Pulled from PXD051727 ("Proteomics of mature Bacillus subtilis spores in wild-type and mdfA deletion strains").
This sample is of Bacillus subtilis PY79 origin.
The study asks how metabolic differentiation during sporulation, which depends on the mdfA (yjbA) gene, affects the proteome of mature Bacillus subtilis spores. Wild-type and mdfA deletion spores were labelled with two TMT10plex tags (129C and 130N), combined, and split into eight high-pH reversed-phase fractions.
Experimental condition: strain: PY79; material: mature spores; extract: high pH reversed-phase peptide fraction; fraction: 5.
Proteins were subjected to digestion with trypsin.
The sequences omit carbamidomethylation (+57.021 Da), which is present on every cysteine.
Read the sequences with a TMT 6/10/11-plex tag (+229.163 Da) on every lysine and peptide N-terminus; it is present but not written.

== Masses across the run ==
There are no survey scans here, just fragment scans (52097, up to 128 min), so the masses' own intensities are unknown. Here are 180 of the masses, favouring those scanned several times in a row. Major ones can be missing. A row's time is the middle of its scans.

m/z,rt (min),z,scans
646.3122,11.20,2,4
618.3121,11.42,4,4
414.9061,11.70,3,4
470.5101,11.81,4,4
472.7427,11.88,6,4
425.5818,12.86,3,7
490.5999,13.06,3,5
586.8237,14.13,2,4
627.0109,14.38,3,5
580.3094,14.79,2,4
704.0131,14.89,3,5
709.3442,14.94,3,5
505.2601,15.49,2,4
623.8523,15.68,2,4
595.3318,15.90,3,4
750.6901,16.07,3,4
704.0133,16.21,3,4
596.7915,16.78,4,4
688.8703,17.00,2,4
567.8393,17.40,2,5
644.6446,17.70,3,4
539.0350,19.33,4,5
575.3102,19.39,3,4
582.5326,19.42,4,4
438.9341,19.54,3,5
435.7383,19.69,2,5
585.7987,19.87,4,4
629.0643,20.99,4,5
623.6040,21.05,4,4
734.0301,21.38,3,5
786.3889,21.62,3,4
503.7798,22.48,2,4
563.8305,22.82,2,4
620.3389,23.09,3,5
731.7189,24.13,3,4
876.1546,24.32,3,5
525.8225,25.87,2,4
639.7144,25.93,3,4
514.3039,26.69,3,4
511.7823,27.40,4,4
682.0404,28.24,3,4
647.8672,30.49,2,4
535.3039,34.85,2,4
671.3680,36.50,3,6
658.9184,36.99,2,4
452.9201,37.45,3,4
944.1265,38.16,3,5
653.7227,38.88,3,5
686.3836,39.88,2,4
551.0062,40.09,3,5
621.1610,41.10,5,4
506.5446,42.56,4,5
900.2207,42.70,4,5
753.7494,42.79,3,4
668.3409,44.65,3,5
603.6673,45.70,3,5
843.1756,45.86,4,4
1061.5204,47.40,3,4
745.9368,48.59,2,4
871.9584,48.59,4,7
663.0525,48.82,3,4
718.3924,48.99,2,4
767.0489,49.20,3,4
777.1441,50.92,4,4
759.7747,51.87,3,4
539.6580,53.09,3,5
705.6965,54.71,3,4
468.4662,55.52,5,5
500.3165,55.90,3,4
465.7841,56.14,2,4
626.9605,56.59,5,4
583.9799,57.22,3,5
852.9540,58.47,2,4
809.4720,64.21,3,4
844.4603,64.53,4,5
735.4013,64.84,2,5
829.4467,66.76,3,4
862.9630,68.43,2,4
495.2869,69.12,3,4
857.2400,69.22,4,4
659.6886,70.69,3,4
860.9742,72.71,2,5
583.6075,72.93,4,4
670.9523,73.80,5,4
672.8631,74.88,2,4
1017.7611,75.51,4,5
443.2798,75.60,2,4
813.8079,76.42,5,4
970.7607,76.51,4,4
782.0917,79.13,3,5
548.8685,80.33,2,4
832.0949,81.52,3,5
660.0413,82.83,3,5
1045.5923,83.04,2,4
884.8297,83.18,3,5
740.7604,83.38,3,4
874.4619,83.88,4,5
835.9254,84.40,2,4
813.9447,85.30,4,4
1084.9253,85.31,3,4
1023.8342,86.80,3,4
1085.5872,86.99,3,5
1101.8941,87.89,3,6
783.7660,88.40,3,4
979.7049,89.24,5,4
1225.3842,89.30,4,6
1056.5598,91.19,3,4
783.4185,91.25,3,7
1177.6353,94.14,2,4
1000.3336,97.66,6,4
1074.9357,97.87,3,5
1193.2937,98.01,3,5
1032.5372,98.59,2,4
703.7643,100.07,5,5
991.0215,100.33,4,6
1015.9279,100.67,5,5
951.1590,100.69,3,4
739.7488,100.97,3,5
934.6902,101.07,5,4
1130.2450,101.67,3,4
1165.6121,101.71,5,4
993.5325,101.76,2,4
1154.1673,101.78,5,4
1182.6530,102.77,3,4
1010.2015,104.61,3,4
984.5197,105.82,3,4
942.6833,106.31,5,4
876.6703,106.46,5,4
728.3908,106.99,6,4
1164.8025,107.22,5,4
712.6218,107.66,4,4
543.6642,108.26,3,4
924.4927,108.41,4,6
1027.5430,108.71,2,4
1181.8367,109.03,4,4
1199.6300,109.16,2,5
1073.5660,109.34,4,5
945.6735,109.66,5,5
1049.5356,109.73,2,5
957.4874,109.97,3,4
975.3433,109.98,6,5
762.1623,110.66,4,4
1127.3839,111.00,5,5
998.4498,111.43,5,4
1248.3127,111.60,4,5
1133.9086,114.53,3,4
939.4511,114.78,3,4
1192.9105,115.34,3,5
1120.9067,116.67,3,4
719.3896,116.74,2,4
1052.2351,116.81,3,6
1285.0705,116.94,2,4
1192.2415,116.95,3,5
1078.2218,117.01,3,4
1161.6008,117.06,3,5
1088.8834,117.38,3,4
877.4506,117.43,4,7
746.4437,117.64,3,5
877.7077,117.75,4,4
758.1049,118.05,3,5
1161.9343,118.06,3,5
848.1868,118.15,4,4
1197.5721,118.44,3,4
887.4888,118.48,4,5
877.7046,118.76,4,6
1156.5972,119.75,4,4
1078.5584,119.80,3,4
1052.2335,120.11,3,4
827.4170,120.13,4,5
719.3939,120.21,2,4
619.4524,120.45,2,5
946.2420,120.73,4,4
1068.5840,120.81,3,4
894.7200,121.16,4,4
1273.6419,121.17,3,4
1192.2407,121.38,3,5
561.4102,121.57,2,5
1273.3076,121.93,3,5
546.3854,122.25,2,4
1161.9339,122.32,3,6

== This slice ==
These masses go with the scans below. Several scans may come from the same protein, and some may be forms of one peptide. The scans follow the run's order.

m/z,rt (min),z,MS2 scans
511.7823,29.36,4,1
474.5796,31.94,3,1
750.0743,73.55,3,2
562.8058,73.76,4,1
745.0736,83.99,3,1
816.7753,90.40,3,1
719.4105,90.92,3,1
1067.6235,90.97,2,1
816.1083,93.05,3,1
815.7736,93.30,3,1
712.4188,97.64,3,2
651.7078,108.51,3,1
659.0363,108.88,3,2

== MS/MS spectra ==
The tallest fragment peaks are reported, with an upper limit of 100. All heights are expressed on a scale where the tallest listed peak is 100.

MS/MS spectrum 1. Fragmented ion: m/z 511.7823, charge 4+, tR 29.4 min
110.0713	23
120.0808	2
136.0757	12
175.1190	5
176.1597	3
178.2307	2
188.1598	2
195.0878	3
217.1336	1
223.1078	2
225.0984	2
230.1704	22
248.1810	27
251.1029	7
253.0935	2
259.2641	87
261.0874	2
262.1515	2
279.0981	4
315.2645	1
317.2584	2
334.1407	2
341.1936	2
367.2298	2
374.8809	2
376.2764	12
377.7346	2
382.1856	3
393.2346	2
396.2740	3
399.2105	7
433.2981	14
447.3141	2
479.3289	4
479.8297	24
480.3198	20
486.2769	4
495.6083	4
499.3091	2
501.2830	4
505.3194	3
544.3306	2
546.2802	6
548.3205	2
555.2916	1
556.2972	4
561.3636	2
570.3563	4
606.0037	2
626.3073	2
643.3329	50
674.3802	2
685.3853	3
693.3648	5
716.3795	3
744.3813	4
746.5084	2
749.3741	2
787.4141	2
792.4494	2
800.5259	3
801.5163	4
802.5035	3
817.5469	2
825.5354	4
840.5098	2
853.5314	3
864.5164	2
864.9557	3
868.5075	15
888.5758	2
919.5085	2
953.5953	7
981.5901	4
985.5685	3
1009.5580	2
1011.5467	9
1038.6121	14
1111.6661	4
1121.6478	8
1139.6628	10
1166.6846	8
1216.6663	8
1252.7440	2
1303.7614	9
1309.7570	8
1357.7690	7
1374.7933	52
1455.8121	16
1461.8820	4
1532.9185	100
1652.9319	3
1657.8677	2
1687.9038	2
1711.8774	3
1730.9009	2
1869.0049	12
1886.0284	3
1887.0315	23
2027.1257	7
Peptide call: none found

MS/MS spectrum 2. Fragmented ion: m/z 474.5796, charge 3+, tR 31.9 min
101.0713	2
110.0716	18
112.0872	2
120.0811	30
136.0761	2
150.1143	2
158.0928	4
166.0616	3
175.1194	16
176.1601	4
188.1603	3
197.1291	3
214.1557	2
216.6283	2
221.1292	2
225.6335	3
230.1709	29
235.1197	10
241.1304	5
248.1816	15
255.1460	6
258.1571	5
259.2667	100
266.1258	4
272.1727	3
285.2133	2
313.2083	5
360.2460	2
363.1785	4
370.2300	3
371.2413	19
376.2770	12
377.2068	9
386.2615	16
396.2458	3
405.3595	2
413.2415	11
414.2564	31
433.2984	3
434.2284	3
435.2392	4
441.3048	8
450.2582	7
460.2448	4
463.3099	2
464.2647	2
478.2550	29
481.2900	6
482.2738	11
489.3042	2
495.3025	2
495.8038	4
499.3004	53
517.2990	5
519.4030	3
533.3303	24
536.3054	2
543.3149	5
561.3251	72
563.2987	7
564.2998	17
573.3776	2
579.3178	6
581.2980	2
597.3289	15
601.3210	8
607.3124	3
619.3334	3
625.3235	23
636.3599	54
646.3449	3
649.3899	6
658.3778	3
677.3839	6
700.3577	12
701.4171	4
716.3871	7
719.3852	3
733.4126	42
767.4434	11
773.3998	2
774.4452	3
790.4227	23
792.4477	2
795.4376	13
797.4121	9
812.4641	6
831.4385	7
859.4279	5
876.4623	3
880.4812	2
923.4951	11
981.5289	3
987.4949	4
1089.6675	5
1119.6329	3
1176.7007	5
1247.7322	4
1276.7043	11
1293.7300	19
Peptide call: M(ox)TFPHQLM(ox)R
Probability correct: 0.99
Ions assigned:
561.3251	b3-CH4SO
636.3599	y5-CH4SO
499.3004	y4-CH4SO
733.4126	y6-CH4SO
414.2564	b2-CH4SO
120.0811	imm F
478.2550	b2
230.1709	whole tag
625.3235	b3
371.2413	y3-CH4SO
110.0716	imm H
175.1194	y1
597.3289	a3
795.4376	b5-CH4SO
700.3577	y5
923.4951	b6-CH4SO
797.4121	y6
377.2068	b1
563.2987	y4
450.2582	a2
831.4385	a5
258.1571	y2-CH4SO
859.4279	b5
435.2392	y3
158.0928	y1-NH3
987.4949	b6
460.2448	b2-H2O
658.3778	b4-CH4SO
981.5289	y8-CH4SO
607.3124	b3-H2O
112.0872	imm R-NH3
101.0713	imm Q
880.4812	y7-CH4SO

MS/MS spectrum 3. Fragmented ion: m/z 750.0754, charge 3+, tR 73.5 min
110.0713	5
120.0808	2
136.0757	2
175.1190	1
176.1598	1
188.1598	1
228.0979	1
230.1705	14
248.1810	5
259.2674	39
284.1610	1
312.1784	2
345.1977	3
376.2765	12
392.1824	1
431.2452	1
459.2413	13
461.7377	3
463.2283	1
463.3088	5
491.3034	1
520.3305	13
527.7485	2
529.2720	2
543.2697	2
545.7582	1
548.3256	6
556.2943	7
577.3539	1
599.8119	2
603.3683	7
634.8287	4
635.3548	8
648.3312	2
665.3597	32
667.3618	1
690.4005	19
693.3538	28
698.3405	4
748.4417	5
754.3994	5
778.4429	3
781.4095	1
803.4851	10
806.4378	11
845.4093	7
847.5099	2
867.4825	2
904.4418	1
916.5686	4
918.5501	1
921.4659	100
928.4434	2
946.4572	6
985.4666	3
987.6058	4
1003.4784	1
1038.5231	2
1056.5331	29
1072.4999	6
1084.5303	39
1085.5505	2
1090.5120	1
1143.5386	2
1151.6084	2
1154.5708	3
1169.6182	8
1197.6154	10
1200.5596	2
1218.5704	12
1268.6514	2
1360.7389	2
Peptide call: DNPHLDYIAILSM(ox)GSK
Probability correct: 0.99
Ions assigned:
921.4659	b6
1084.5303	b7
665.3597	a4
1056.5331	a7
693.3538	b4
690.4005	y5-CH4SO
230.1705	whole tag
459.2413	b2
520.3305	y3
376.2765	y1
806.4378	b5
803.4851	y6-CH4SO
1197.6154	b8
1169.6182	a8
556.2943	b3
603.3683	y4-CH4SO
110.0713	imm H
754.3994	y5
463.3088	y2
916.5686	y7-CH4SO
634.8287	b9^2+
987.6058	y8-CH4SO
345.1977	b1
778.4429	y12^2+
136.0757	imm Y
1268.6514	b9
867.4825	y6
667.3618	y4
904.4418	b6-NH3
431.2452	a2
463.2283	int. PHLD
392.1824	int. LDY
Looks chimeric with: YM(ox)TGFTGSAGLAVISGDK (3+, m/z 750.40): y2 491.3034, y3 548.3256, y4 635.3548, b4 698.3405, y5 748.4417, b5 845.4093, y6 847.5099, y7 918.5501, b6 946.4572, b7 1003.4784, b8 1090.5120, b10 1218.5704

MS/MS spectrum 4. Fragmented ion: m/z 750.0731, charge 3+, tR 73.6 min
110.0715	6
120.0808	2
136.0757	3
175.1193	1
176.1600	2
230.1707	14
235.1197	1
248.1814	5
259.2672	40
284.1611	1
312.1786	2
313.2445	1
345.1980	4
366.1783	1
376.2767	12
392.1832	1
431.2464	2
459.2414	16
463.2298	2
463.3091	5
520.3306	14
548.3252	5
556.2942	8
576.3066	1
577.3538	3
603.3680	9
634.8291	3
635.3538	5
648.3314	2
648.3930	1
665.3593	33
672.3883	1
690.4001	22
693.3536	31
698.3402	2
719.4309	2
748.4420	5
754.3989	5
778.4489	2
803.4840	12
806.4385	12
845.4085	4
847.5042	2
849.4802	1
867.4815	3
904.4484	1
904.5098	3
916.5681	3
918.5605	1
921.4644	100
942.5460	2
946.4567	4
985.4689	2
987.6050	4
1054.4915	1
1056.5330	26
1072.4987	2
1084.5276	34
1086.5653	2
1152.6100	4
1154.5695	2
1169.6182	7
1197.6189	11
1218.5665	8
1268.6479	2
Same precursor as scan 3 and at about the same time. Shared peaks include that scan's b8, b9, b9^2+, y1, y2, y3, y5 and y6.
Peptide call: DNPHLDYIAILSM(ox)GSK
Probability correct: 0.99
Ions assigned:
921.4644	b6
1084.5276	b7
665.3593	a4
693.3536	b4
1056.5330	a7
690.4001	y5-CH4SO
459.2414	b2
230.1707	whole tag
520.3306	y3
806.4385	b5
803.4840	y6-CH4SO
376.2767	y1
1197.6189	b8
603.3680	y4-CH4SO
556.2942	b3
1169.6182	a8
110.0715	imm H
463.3091	y2
754.3989	y5
987.6050	y8-CH4SO
345.1980	b1
634.8291	b9^2+
916.5681	y7-CH4SO
136.0757	imm Y
867.4815	y6
431.2464	a2
463.2298	int. PHLD
1268.6479	b9
849.4802	y6-H2O
235.1197	int. PH
366.1783	int. HLD
392.1832	int. LDY
Looks chimeric with: YM(ox)TGFTGSAGLAVISGDK (3+, m/z 750.40): y3 548.3252, y4 635.3538, b4 698.3402, y5 748.4420, b5 845.4085, b6 946.4567, b10 1218.5665

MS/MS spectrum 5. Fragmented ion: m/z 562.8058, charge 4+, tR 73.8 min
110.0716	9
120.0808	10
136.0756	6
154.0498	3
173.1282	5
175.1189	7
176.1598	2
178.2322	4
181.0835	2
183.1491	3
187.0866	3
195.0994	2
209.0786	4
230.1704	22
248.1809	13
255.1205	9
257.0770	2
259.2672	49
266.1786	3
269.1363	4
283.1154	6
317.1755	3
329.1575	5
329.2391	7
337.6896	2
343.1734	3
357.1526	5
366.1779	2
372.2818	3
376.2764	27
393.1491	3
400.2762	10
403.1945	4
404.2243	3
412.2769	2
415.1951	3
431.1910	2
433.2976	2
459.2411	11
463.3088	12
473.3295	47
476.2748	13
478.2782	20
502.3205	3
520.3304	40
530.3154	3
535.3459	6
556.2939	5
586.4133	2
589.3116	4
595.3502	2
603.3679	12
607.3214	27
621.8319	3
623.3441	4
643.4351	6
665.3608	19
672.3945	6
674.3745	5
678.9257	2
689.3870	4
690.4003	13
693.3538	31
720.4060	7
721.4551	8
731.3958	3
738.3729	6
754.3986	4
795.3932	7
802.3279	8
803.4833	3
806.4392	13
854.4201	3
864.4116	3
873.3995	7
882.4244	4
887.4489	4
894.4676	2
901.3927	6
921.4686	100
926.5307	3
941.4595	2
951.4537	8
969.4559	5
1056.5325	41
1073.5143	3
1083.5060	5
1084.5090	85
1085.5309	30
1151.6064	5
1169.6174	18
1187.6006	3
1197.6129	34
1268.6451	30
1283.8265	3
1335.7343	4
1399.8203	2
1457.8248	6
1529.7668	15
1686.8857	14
Same neutral mass as scan 4, in a different charge state and at about the same time. The peaks in common include that scan's b5, b6, b8, b9, y1, y2, y3 and y5.
Peptide call: DNPHLDYIAILSM(ox)GSK
Probability correct: 0.99
Ions assigned:
921.4686	b6
520.3304	y3
1197.6129	b8
693.3538	b4
1268.6451	b9
376.2764	y1
230.1704	whole tag
665.3608	a4
1169.6174	a8
806.4392	b5
690.4003	y5-CH4SO
463.3088	y2
603.3679	y4-CH4SO
459.2411	b2
110.0716	imm H
136.0756	imm Y
556.2939	b3
754.3986	y5
502.3205	y3-H2O
803.4833	y6-CH4SO
366.1779	int. HLD
Looks chimeric with: VM(ox)FDGSSIEGFVR (3+, m/z 563.62): y1 175.1189, b2 476.2748, y4 478.2782, y5 607.3214, b3 623.3441, y6 720.4060, b4 738.3729, b5 795.3932, b6 882.4244, y8 894.4676, b7 969.4559

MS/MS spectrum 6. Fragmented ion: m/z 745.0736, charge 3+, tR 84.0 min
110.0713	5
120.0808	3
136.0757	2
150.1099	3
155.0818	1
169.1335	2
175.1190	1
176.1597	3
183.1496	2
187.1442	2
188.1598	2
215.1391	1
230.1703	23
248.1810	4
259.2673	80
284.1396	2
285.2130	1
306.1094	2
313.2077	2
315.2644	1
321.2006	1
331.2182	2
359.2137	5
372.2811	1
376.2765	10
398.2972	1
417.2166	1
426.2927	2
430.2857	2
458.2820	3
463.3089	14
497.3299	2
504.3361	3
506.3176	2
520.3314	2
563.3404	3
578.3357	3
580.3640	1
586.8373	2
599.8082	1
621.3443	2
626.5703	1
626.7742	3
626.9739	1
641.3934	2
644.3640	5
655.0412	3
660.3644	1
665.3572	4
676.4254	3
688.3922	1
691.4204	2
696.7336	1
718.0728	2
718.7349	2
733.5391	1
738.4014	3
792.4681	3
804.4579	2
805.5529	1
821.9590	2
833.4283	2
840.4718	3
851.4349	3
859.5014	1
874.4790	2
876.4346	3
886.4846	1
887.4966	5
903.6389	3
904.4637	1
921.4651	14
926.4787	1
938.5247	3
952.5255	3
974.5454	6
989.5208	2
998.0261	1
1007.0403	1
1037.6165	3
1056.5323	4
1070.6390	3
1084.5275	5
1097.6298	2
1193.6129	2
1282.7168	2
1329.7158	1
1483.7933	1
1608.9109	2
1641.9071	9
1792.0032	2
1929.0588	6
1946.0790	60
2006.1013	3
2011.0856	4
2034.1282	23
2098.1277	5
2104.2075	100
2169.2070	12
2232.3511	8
Peptide call: DNPHLDYIAILSMGSK picked at isotope +1
Probability correct: 0.65
Not ruled out: other [0.35]
Ions assigned:
230.1703	whole tag
921.4651	b6
463.3089	y2
376.2765	y1
110.0713	imm H
1084.5275	b7
887.4966	y14^2+
1056.5323	a7
738.4014	y5
520.3314	y3
136.0757	imm Y

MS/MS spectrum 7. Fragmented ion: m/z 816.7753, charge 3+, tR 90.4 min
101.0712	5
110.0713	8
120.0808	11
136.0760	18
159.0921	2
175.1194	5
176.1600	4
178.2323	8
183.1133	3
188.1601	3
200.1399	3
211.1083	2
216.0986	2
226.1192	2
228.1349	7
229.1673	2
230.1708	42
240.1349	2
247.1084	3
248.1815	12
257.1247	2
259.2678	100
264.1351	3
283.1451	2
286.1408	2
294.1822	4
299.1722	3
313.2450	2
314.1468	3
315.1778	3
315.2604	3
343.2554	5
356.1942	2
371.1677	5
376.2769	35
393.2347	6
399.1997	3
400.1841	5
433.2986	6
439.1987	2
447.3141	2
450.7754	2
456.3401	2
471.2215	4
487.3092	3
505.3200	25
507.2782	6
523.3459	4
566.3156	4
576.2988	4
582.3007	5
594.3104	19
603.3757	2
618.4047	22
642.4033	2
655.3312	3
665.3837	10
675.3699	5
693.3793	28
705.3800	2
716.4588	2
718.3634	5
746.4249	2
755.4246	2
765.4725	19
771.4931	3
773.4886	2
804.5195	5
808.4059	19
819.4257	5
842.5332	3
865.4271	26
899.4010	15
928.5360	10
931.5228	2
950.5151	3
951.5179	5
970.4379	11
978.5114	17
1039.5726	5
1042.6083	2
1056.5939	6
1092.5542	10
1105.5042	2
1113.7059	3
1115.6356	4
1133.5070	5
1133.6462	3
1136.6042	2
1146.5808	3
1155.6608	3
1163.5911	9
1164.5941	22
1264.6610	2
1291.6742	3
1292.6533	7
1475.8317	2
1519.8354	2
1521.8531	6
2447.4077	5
Peptide call: YNSVN(deam)GLNAQVQYFLEK picked at isotope +2
Probability correct: 0.90
Ions assigned:
230.1708	whole tag
376.2769	y1
693.3793	b4
865.4271	b6
505.3200	y2
1164.5941	b9 13C
618.4047	y3
765.4725	y4
594.3104	b3
808.4059	b5
136.0760	imm Y
978.5114	b7
120.0808	imm F
1092.5542	b8
928.5360	y5
665.3837	a4
1163.5911	b9
228.1349	int. LN
1056.5939	y6
507.2782	b2
393.2347	b1
1039.5726	y6-NH3
951.5179	a7 13C
400.1841	int. N(deam)GLN
101.0712	imm Q
675.3699	b4-H2O
566.3156	a3
576.2988	b3-H2O
1155.6608	y7
487.3092	y2-H2O
314.1468	int. NAQ
299.1722	int. LNA
200.1399	int. LN-CO
950.5151	a7
439.1987	int. QYF
286.1408	int. N(deam)GL
356.1942	int. QVQ

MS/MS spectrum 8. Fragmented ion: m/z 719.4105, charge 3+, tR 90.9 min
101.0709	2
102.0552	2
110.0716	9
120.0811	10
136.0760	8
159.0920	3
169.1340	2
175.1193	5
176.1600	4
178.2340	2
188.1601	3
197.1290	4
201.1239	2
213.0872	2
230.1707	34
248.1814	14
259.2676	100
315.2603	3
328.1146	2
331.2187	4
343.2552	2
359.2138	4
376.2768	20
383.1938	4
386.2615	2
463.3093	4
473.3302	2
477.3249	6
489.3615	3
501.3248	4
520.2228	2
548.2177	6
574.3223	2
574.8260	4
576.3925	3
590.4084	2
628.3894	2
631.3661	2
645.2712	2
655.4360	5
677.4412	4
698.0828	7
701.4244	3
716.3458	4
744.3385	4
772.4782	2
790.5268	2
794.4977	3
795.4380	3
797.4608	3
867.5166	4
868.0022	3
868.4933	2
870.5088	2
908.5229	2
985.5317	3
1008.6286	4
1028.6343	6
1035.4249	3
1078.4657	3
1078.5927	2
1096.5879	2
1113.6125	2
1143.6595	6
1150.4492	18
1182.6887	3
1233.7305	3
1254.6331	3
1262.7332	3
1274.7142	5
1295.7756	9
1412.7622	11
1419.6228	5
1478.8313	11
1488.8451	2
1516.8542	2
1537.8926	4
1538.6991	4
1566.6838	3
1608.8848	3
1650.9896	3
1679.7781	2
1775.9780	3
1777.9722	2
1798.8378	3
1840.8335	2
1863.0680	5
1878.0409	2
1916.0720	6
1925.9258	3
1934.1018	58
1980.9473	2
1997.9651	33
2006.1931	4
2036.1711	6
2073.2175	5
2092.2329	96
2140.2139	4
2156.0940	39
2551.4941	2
Peptide call: unknown

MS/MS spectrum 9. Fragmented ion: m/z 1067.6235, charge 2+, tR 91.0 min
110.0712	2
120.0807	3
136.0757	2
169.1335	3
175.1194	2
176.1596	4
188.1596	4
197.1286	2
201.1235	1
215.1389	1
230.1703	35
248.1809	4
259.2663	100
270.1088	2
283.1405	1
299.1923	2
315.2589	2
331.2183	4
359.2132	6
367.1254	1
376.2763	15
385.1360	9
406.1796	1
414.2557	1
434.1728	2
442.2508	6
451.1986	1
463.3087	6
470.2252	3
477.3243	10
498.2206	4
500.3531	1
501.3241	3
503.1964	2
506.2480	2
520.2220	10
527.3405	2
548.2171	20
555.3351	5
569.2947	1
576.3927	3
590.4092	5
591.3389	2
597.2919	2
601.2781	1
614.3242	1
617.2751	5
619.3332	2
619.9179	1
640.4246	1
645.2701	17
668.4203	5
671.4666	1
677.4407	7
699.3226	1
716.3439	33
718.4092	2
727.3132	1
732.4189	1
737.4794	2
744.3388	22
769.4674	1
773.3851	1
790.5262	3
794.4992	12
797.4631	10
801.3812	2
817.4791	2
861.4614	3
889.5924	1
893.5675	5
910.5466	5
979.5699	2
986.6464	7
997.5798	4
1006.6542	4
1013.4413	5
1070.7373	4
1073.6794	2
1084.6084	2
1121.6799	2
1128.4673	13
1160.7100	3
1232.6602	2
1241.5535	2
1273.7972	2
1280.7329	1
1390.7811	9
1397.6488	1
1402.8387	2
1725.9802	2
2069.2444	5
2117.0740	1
Peptide call: EM(ox)ILELSSPVITLSK
Probability correct: 0.90
Ions assigned:
230.1703	whole tag
376.2763	y1
797.4631	b5-CH4SO
677.4407	y4
986.6464	y7
442.2508	b2-CH4SO
359.2132	b1
463.3087	y2
555.3351	b3-CH4SO
668.4203	b4-CH4SO
910.5466	b6-CH4SO
331.2183	a1
997.5798	b7-CH4SO
576.3927	y3
1160.7100	y9
861.4614	b5
790.5262	y5
506.2480	b2
619.3332	b3
1073.6794	y8
1084.6084	b8-CH4SO
1402.8387	y11
1273.7972	y10
591.3389	a3
889.5924	y6
732.4189	b4
1280.7329	b10-CH4SO

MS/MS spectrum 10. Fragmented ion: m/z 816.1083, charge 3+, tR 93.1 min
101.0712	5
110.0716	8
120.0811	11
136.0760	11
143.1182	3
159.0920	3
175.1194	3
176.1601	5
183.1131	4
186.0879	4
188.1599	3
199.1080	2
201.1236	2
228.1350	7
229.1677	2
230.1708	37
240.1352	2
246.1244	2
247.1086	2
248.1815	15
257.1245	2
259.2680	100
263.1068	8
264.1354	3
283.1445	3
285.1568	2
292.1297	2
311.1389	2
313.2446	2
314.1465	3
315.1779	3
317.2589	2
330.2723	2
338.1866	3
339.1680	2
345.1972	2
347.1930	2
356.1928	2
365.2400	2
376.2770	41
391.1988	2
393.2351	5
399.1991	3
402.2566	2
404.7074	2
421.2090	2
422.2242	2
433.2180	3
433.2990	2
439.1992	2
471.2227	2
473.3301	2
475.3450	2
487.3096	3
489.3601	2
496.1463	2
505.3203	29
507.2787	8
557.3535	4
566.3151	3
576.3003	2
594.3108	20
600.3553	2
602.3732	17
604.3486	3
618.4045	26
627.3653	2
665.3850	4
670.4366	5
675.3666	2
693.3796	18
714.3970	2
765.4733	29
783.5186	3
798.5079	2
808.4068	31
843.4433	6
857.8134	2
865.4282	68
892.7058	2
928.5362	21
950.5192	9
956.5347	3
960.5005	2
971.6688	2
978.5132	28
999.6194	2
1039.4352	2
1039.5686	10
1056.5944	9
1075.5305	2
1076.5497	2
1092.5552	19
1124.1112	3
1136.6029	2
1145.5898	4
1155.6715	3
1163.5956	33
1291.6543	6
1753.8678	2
Peptide call: YNSVN(deam)GLNAQVQYFLEK
Probability correct: 0.99
Ions assigned:
865.4282	b6
376.2770	y1
230.1708	whole tag
1163.5956	b9
808.4068	b5
765.4733	y4
505.3203	y2
978.5132	b7
618.4045	y3
928.5362	y5
594.3108	b3
1092.5552	b8
693.3796	b4
120.0811	imm F
136.0760	imm Y
1039.5686	y6-NH3
950.5192	a7
1056.5944	y6
507.2787	b2
228.1350	int. LN
1291.6543	b10
101.0712	imm Q
393.2351	b1
1145.5898	b9-H2O
186.0879	int. NA
665.3850	a4
264.1354	int. QY-CO
566.3151	a3
283.1445	int. YF-CO
314.1465	int. NAQ
487.3096	y2-H2O
1155.6715	y7
1075.5305	b8-NH3
576.3003	b3-H2O
675.3666	b4-H2O
311.1389	int. YF
365.2400	a1
960.5005	b7-H2O
356.1928	int. QVQ
391.1988	int. VQY
285.1568	int. GLN
292.1297	int. QY
439.1992	int. QYF

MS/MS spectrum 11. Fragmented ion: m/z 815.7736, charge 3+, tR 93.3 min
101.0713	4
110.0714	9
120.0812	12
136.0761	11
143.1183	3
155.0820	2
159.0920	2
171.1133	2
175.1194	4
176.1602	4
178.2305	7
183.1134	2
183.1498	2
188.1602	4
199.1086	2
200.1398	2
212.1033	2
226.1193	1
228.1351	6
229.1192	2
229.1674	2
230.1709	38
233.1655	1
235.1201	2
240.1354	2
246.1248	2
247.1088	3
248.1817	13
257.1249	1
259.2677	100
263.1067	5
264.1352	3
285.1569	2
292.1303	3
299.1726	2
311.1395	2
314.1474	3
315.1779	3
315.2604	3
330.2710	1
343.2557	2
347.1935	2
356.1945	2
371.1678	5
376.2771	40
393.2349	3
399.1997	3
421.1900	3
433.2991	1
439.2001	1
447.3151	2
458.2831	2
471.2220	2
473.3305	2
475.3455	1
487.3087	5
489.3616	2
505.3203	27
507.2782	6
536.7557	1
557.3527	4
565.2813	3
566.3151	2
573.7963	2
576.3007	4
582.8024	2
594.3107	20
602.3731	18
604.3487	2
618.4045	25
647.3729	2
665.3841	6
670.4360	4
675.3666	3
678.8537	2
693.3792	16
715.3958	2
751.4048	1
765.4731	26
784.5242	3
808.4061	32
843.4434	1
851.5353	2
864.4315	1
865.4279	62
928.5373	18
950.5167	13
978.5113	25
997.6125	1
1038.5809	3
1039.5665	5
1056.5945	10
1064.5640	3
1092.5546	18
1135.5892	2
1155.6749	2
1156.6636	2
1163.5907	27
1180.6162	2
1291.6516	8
Compared with scan 10, this peptide measures about 1.00 Da lighter. Recurring here: that scan's b4, y1, y2, y3, y4, y5, y6 and y7.
Peptide call: YNSVNGLNAQVQYFLEK
Probability correct: 0.99
Ions assigned:
376.2771	y1
230.1709	whole tag
505.3203	y2
765.4731	y4
618.4045	y3
594.3107	b3
928.5373	y5
693.3792	b4
120.0812	imm F
136.0761	imm Y
1056.5945	y6
507.2782	b2
665.3841	a4
1039.5665	y6-NH3
487.3087	y2-H2O
101.0713	imm Q
576.3007	b3-H2O
393.2349	b1
399.1997	int. NGLN
1038.5809	y6-H2O
314.1474	int. NAQ
675.3666	b4-H2O
1155.6749	y7
566.3151	a3
356.1945	int. QVQ
285.1569	int. NGL
299.1726	int. LNA
439.2001	int. QYF

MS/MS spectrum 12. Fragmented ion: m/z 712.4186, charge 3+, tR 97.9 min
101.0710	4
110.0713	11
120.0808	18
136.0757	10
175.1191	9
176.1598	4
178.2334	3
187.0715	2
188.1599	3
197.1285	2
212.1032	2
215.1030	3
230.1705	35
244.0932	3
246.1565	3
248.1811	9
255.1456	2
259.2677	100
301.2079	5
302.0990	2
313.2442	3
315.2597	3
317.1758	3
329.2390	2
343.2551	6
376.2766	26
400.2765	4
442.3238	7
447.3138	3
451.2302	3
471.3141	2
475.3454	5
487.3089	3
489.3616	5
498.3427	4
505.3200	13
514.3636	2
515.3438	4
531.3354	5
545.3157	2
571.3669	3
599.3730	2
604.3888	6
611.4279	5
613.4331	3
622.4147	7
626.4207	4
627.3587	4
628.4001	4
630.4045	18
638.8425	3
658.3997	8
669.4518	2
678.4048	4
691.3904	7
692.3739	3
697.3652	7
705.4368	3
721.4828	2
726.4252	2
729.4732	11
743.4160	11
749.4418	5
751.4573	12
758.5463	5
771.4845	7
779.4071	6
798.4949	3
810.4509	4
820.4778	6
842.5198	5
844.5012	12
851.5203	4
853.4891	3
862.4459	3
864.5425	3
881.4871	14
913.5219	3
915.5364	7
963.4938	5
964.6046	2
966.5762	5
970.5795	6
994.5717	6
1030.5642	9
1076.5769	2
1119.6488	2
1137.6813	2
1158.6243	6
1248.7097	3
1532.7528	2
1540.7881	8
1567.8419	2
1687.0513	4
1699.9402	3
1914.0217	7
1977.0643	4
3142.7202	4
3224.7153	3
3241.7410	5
Peptide call: LSTVVDADQLLFVEK
Probability correct: 0.99
Ions assigned:
230.1705	whole tag
376.2766	y1
630.4045	b4
120.0808	imm F
505.3200	y2
844.5012	b6
751.4573	y4
729.4732	b5
1030.5642	b8
915.5364	b7
604.3888	y3
1158.6243	b9
343.2551	b1
531.3354	b3
101.0710	imm Q
864.5425	y5
853.4891	y13^2+
487.3089	y2-H2O
315.2597	a1
302.0990	int. DAD

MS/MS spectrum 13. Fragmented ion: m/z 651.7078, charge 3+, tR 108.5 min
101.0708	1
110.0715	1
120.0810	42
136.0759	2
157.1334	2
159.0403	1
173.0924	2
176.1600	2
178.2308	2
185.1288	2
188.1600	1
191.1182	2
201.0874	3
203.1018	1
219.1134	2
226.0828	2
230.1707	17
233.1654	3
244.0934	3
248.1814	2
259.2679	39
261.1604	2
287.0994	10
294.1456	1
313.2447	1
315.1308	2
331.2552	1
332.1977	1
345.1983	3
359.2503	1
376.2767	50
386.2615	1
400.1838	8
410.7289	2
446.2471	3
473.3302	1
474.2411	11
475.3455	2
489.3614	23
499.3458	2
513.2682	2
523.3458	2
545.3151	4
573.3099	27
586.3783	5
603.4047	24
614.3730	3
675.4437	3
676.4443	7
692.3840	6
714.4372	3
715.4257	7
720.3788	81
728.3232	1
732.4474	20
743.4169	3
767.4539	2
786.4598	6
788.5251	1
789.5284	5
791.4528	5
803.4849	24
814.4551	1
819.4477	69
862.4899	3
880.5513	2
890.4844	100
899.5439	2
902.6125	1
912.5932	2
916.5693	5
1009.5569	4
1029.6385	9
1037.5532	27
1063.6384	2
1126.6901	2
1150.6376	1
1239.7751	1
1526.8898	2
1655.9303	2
Peptide call: DEVFVAFLAENLK
Probability correct: 0.99
Ions assigned:
890.4844	b6
720.3788	b4
819.4477	b5
376.2767	y1
120.0810	imm F
573.3099	b3
1037.5532	b7
803.4849	y5
603.4047	y3
489.3614	y2
732.4474	y4
230.1707	whole tag
474.2411	b2
715.4257	y4-NH3
786.4598	y5-NH3
692.3840	a4
916.5693	y6
791.4528	a5
586.3783	y3-NH3
1009.5569	a7
545.3151	a3
233.1654	int. FL-CO
345.1983	b1
714.4372	y4-H2O
201.0874	int. AE
244.0934	int. EN
446.2471	a2
862.4899	a6
261.1604	int. FL
899.5439	y6-NH3
185.1288	int. LA
315.1308	int. AEN
173.0924	int. AE-CO
191.1182	int. AF-CO
157.1334	int. LA-CO
219.1134	int. AF
1063.6384	y7
226.0828	int. EN-H2O
1150.6376	b8
332.1977	int. AFL
359.2503	y1-NH3

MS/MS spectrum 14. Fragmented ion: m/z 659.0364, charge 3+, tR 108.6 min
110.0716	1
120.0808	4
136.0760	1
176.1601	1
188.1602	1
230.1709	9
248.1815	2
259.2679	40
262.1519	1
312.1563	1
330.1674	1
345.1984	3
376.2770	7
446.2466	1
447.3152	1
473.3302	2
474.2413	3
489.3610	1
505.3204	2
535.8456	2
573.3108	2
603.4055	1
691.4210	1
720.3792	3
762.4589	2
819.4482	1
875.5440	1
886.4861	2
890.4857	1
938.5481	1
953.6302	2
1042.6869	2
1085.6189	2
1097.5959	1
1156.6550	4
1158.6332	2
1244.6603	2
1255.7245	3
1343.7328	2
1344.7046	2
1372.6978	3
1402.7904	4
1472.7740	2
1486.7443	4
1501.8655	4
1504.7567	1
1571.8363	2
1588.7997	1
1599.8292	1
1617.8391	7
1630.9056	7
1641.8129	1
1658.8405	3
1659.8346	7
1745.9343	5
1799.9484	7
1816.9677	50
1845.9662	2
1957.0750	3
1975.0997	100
Relative to scan 13, this peptide measures about 21.99 Da heavier. Recurring here: that scan's b2, b3, b4, b5, b6, y1, y2 and y3. Moved by the same mass: scan 13's y6 to 938.5481, y7 to 1085.6189.
Peptide call: DEVFVAFLAENLK, carrying a sodium ion in place of a proton (+21.982 Da) at an undetermined site
Probability correct: 0.90
Ions assigned:
1975.0997	precursor
230.1709	whole tag
1630.9056	y12
376.2770	y1
1501.8655	y11
1402.7904	y10
1156.6550	y8
120.0808	imm F
1486.7443	b11
474.2413	b2
720.3792	b4
345.1984	b1
1255.7245	y9
1372.6978	b10
1571.8363	a12
1085.6189	y7
573.3108	b3
1344.7046	a10
489.3610	y2
938.5481	y6
603.4055	y3
1599.8292	b12
819.4482	b5
890.4857	b6
446.2466	a2

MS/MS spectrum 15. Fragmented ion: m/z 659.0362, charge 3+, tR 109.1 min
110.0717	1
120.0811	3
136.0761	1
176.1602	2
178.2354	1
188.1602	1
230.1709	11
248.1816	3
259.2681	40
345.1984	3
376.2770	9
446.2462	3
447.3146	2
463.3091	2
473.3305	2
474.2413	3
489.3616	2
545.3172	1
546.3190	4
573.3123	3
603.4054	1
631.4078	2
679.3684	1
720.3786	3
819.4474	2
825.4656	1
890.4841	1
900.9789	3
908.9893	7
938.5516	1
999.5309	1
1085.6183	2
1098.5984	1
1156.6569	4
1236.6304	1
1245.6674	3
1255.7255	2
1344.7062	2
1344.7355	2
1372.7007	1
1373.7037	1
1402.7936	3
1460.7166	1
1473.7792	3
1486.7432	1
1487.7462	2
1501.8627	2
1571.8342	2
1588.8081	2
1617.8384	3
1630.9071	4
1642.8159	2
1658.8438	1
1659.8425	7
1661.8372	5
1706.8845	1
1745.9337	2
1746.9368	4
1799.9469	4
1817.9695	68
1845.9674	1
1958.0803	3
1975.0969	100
The same precursor as scan 14. Recurring here: that scan's y3, y6, y7, y8, y9, y10, y11 and y12.
Peptide call: DEVFVAFLAENLK and a sodium ion in place of a proton (+21.982 Da), position not fixed by the fragments
Probability correct: 0.90
Ions assigned:
1975.0969	precursor
230.1709	whole tag
376.2770	y1
1630.9071	y12
1156.6569	y8
474.2413	b2
120.0811	imm F
1402.7936	y10
345.1984	b1
720.3786	b4
573.3123	b3
446.2462	a2
1501.8627	y11
1255.7255	y9
1344.7062	a10
489.3616	y2
1487.7462	b11 13C
819.4474	b5
1085.6183	y7
1373.7037	b10 13C
938.5516	y6
545.3172	a3
1486.7432	b11
603.4054	y3
1372.7007	b10
825.4656	y5
890.4841	b6

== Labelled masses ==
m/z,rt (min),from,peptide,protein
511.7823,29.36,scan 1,unknown,-
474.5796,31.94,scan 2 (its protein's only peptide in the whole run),M(ox)TFPHQLM(ox)R,rlmH (rests on one peptide)
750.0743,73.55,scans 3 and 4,DNPHLDYIAILSM(ox)GSK,nrnB
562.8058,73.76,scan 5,DNPHLDYIAILSM(ox)GSK,nrnB
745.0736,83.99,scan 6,DNPHLDYIAILSMGSK picked at isotope +1 (uncertain),"nrnB, if the peptide is right"
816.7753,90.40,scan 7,YNSVN(deam)GLNAQVQYFLEK picked at isotope +2,nrnB
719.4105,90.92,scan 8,unknown,-
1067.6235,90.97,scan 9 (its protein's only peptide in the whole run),EM(ox)ILELSSPVITLSK,rsbRB (rests on one peptide)
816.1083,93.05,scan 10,YNSVN(deam)GLNAQVQYFLEK,nrnB
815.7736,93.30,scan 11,YNSVNGLNAQVQYFLEK,nrnB
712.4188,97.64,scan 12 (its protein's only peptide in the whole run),LSTVVDADQLLFVEK,bmrA (rests on one peptide)
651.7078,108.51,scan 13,DEVFVAFLAENLK,nrnB
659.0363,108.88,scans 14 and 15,DEVFVAFLAENLK with a sodium ion in place of a proton (+21.982 Da); the site is not settled,nrnB

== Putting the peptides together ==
- Scans 3, 4, 5, 7, 10, 11, 13, 14 and 15: 3 peptides of Oligoribonuclease NrnB (nrnB, O31824). These scans cover residues 31-47, 243-258 and 380-392 of its 399 residues. Scan 6 may belong here too.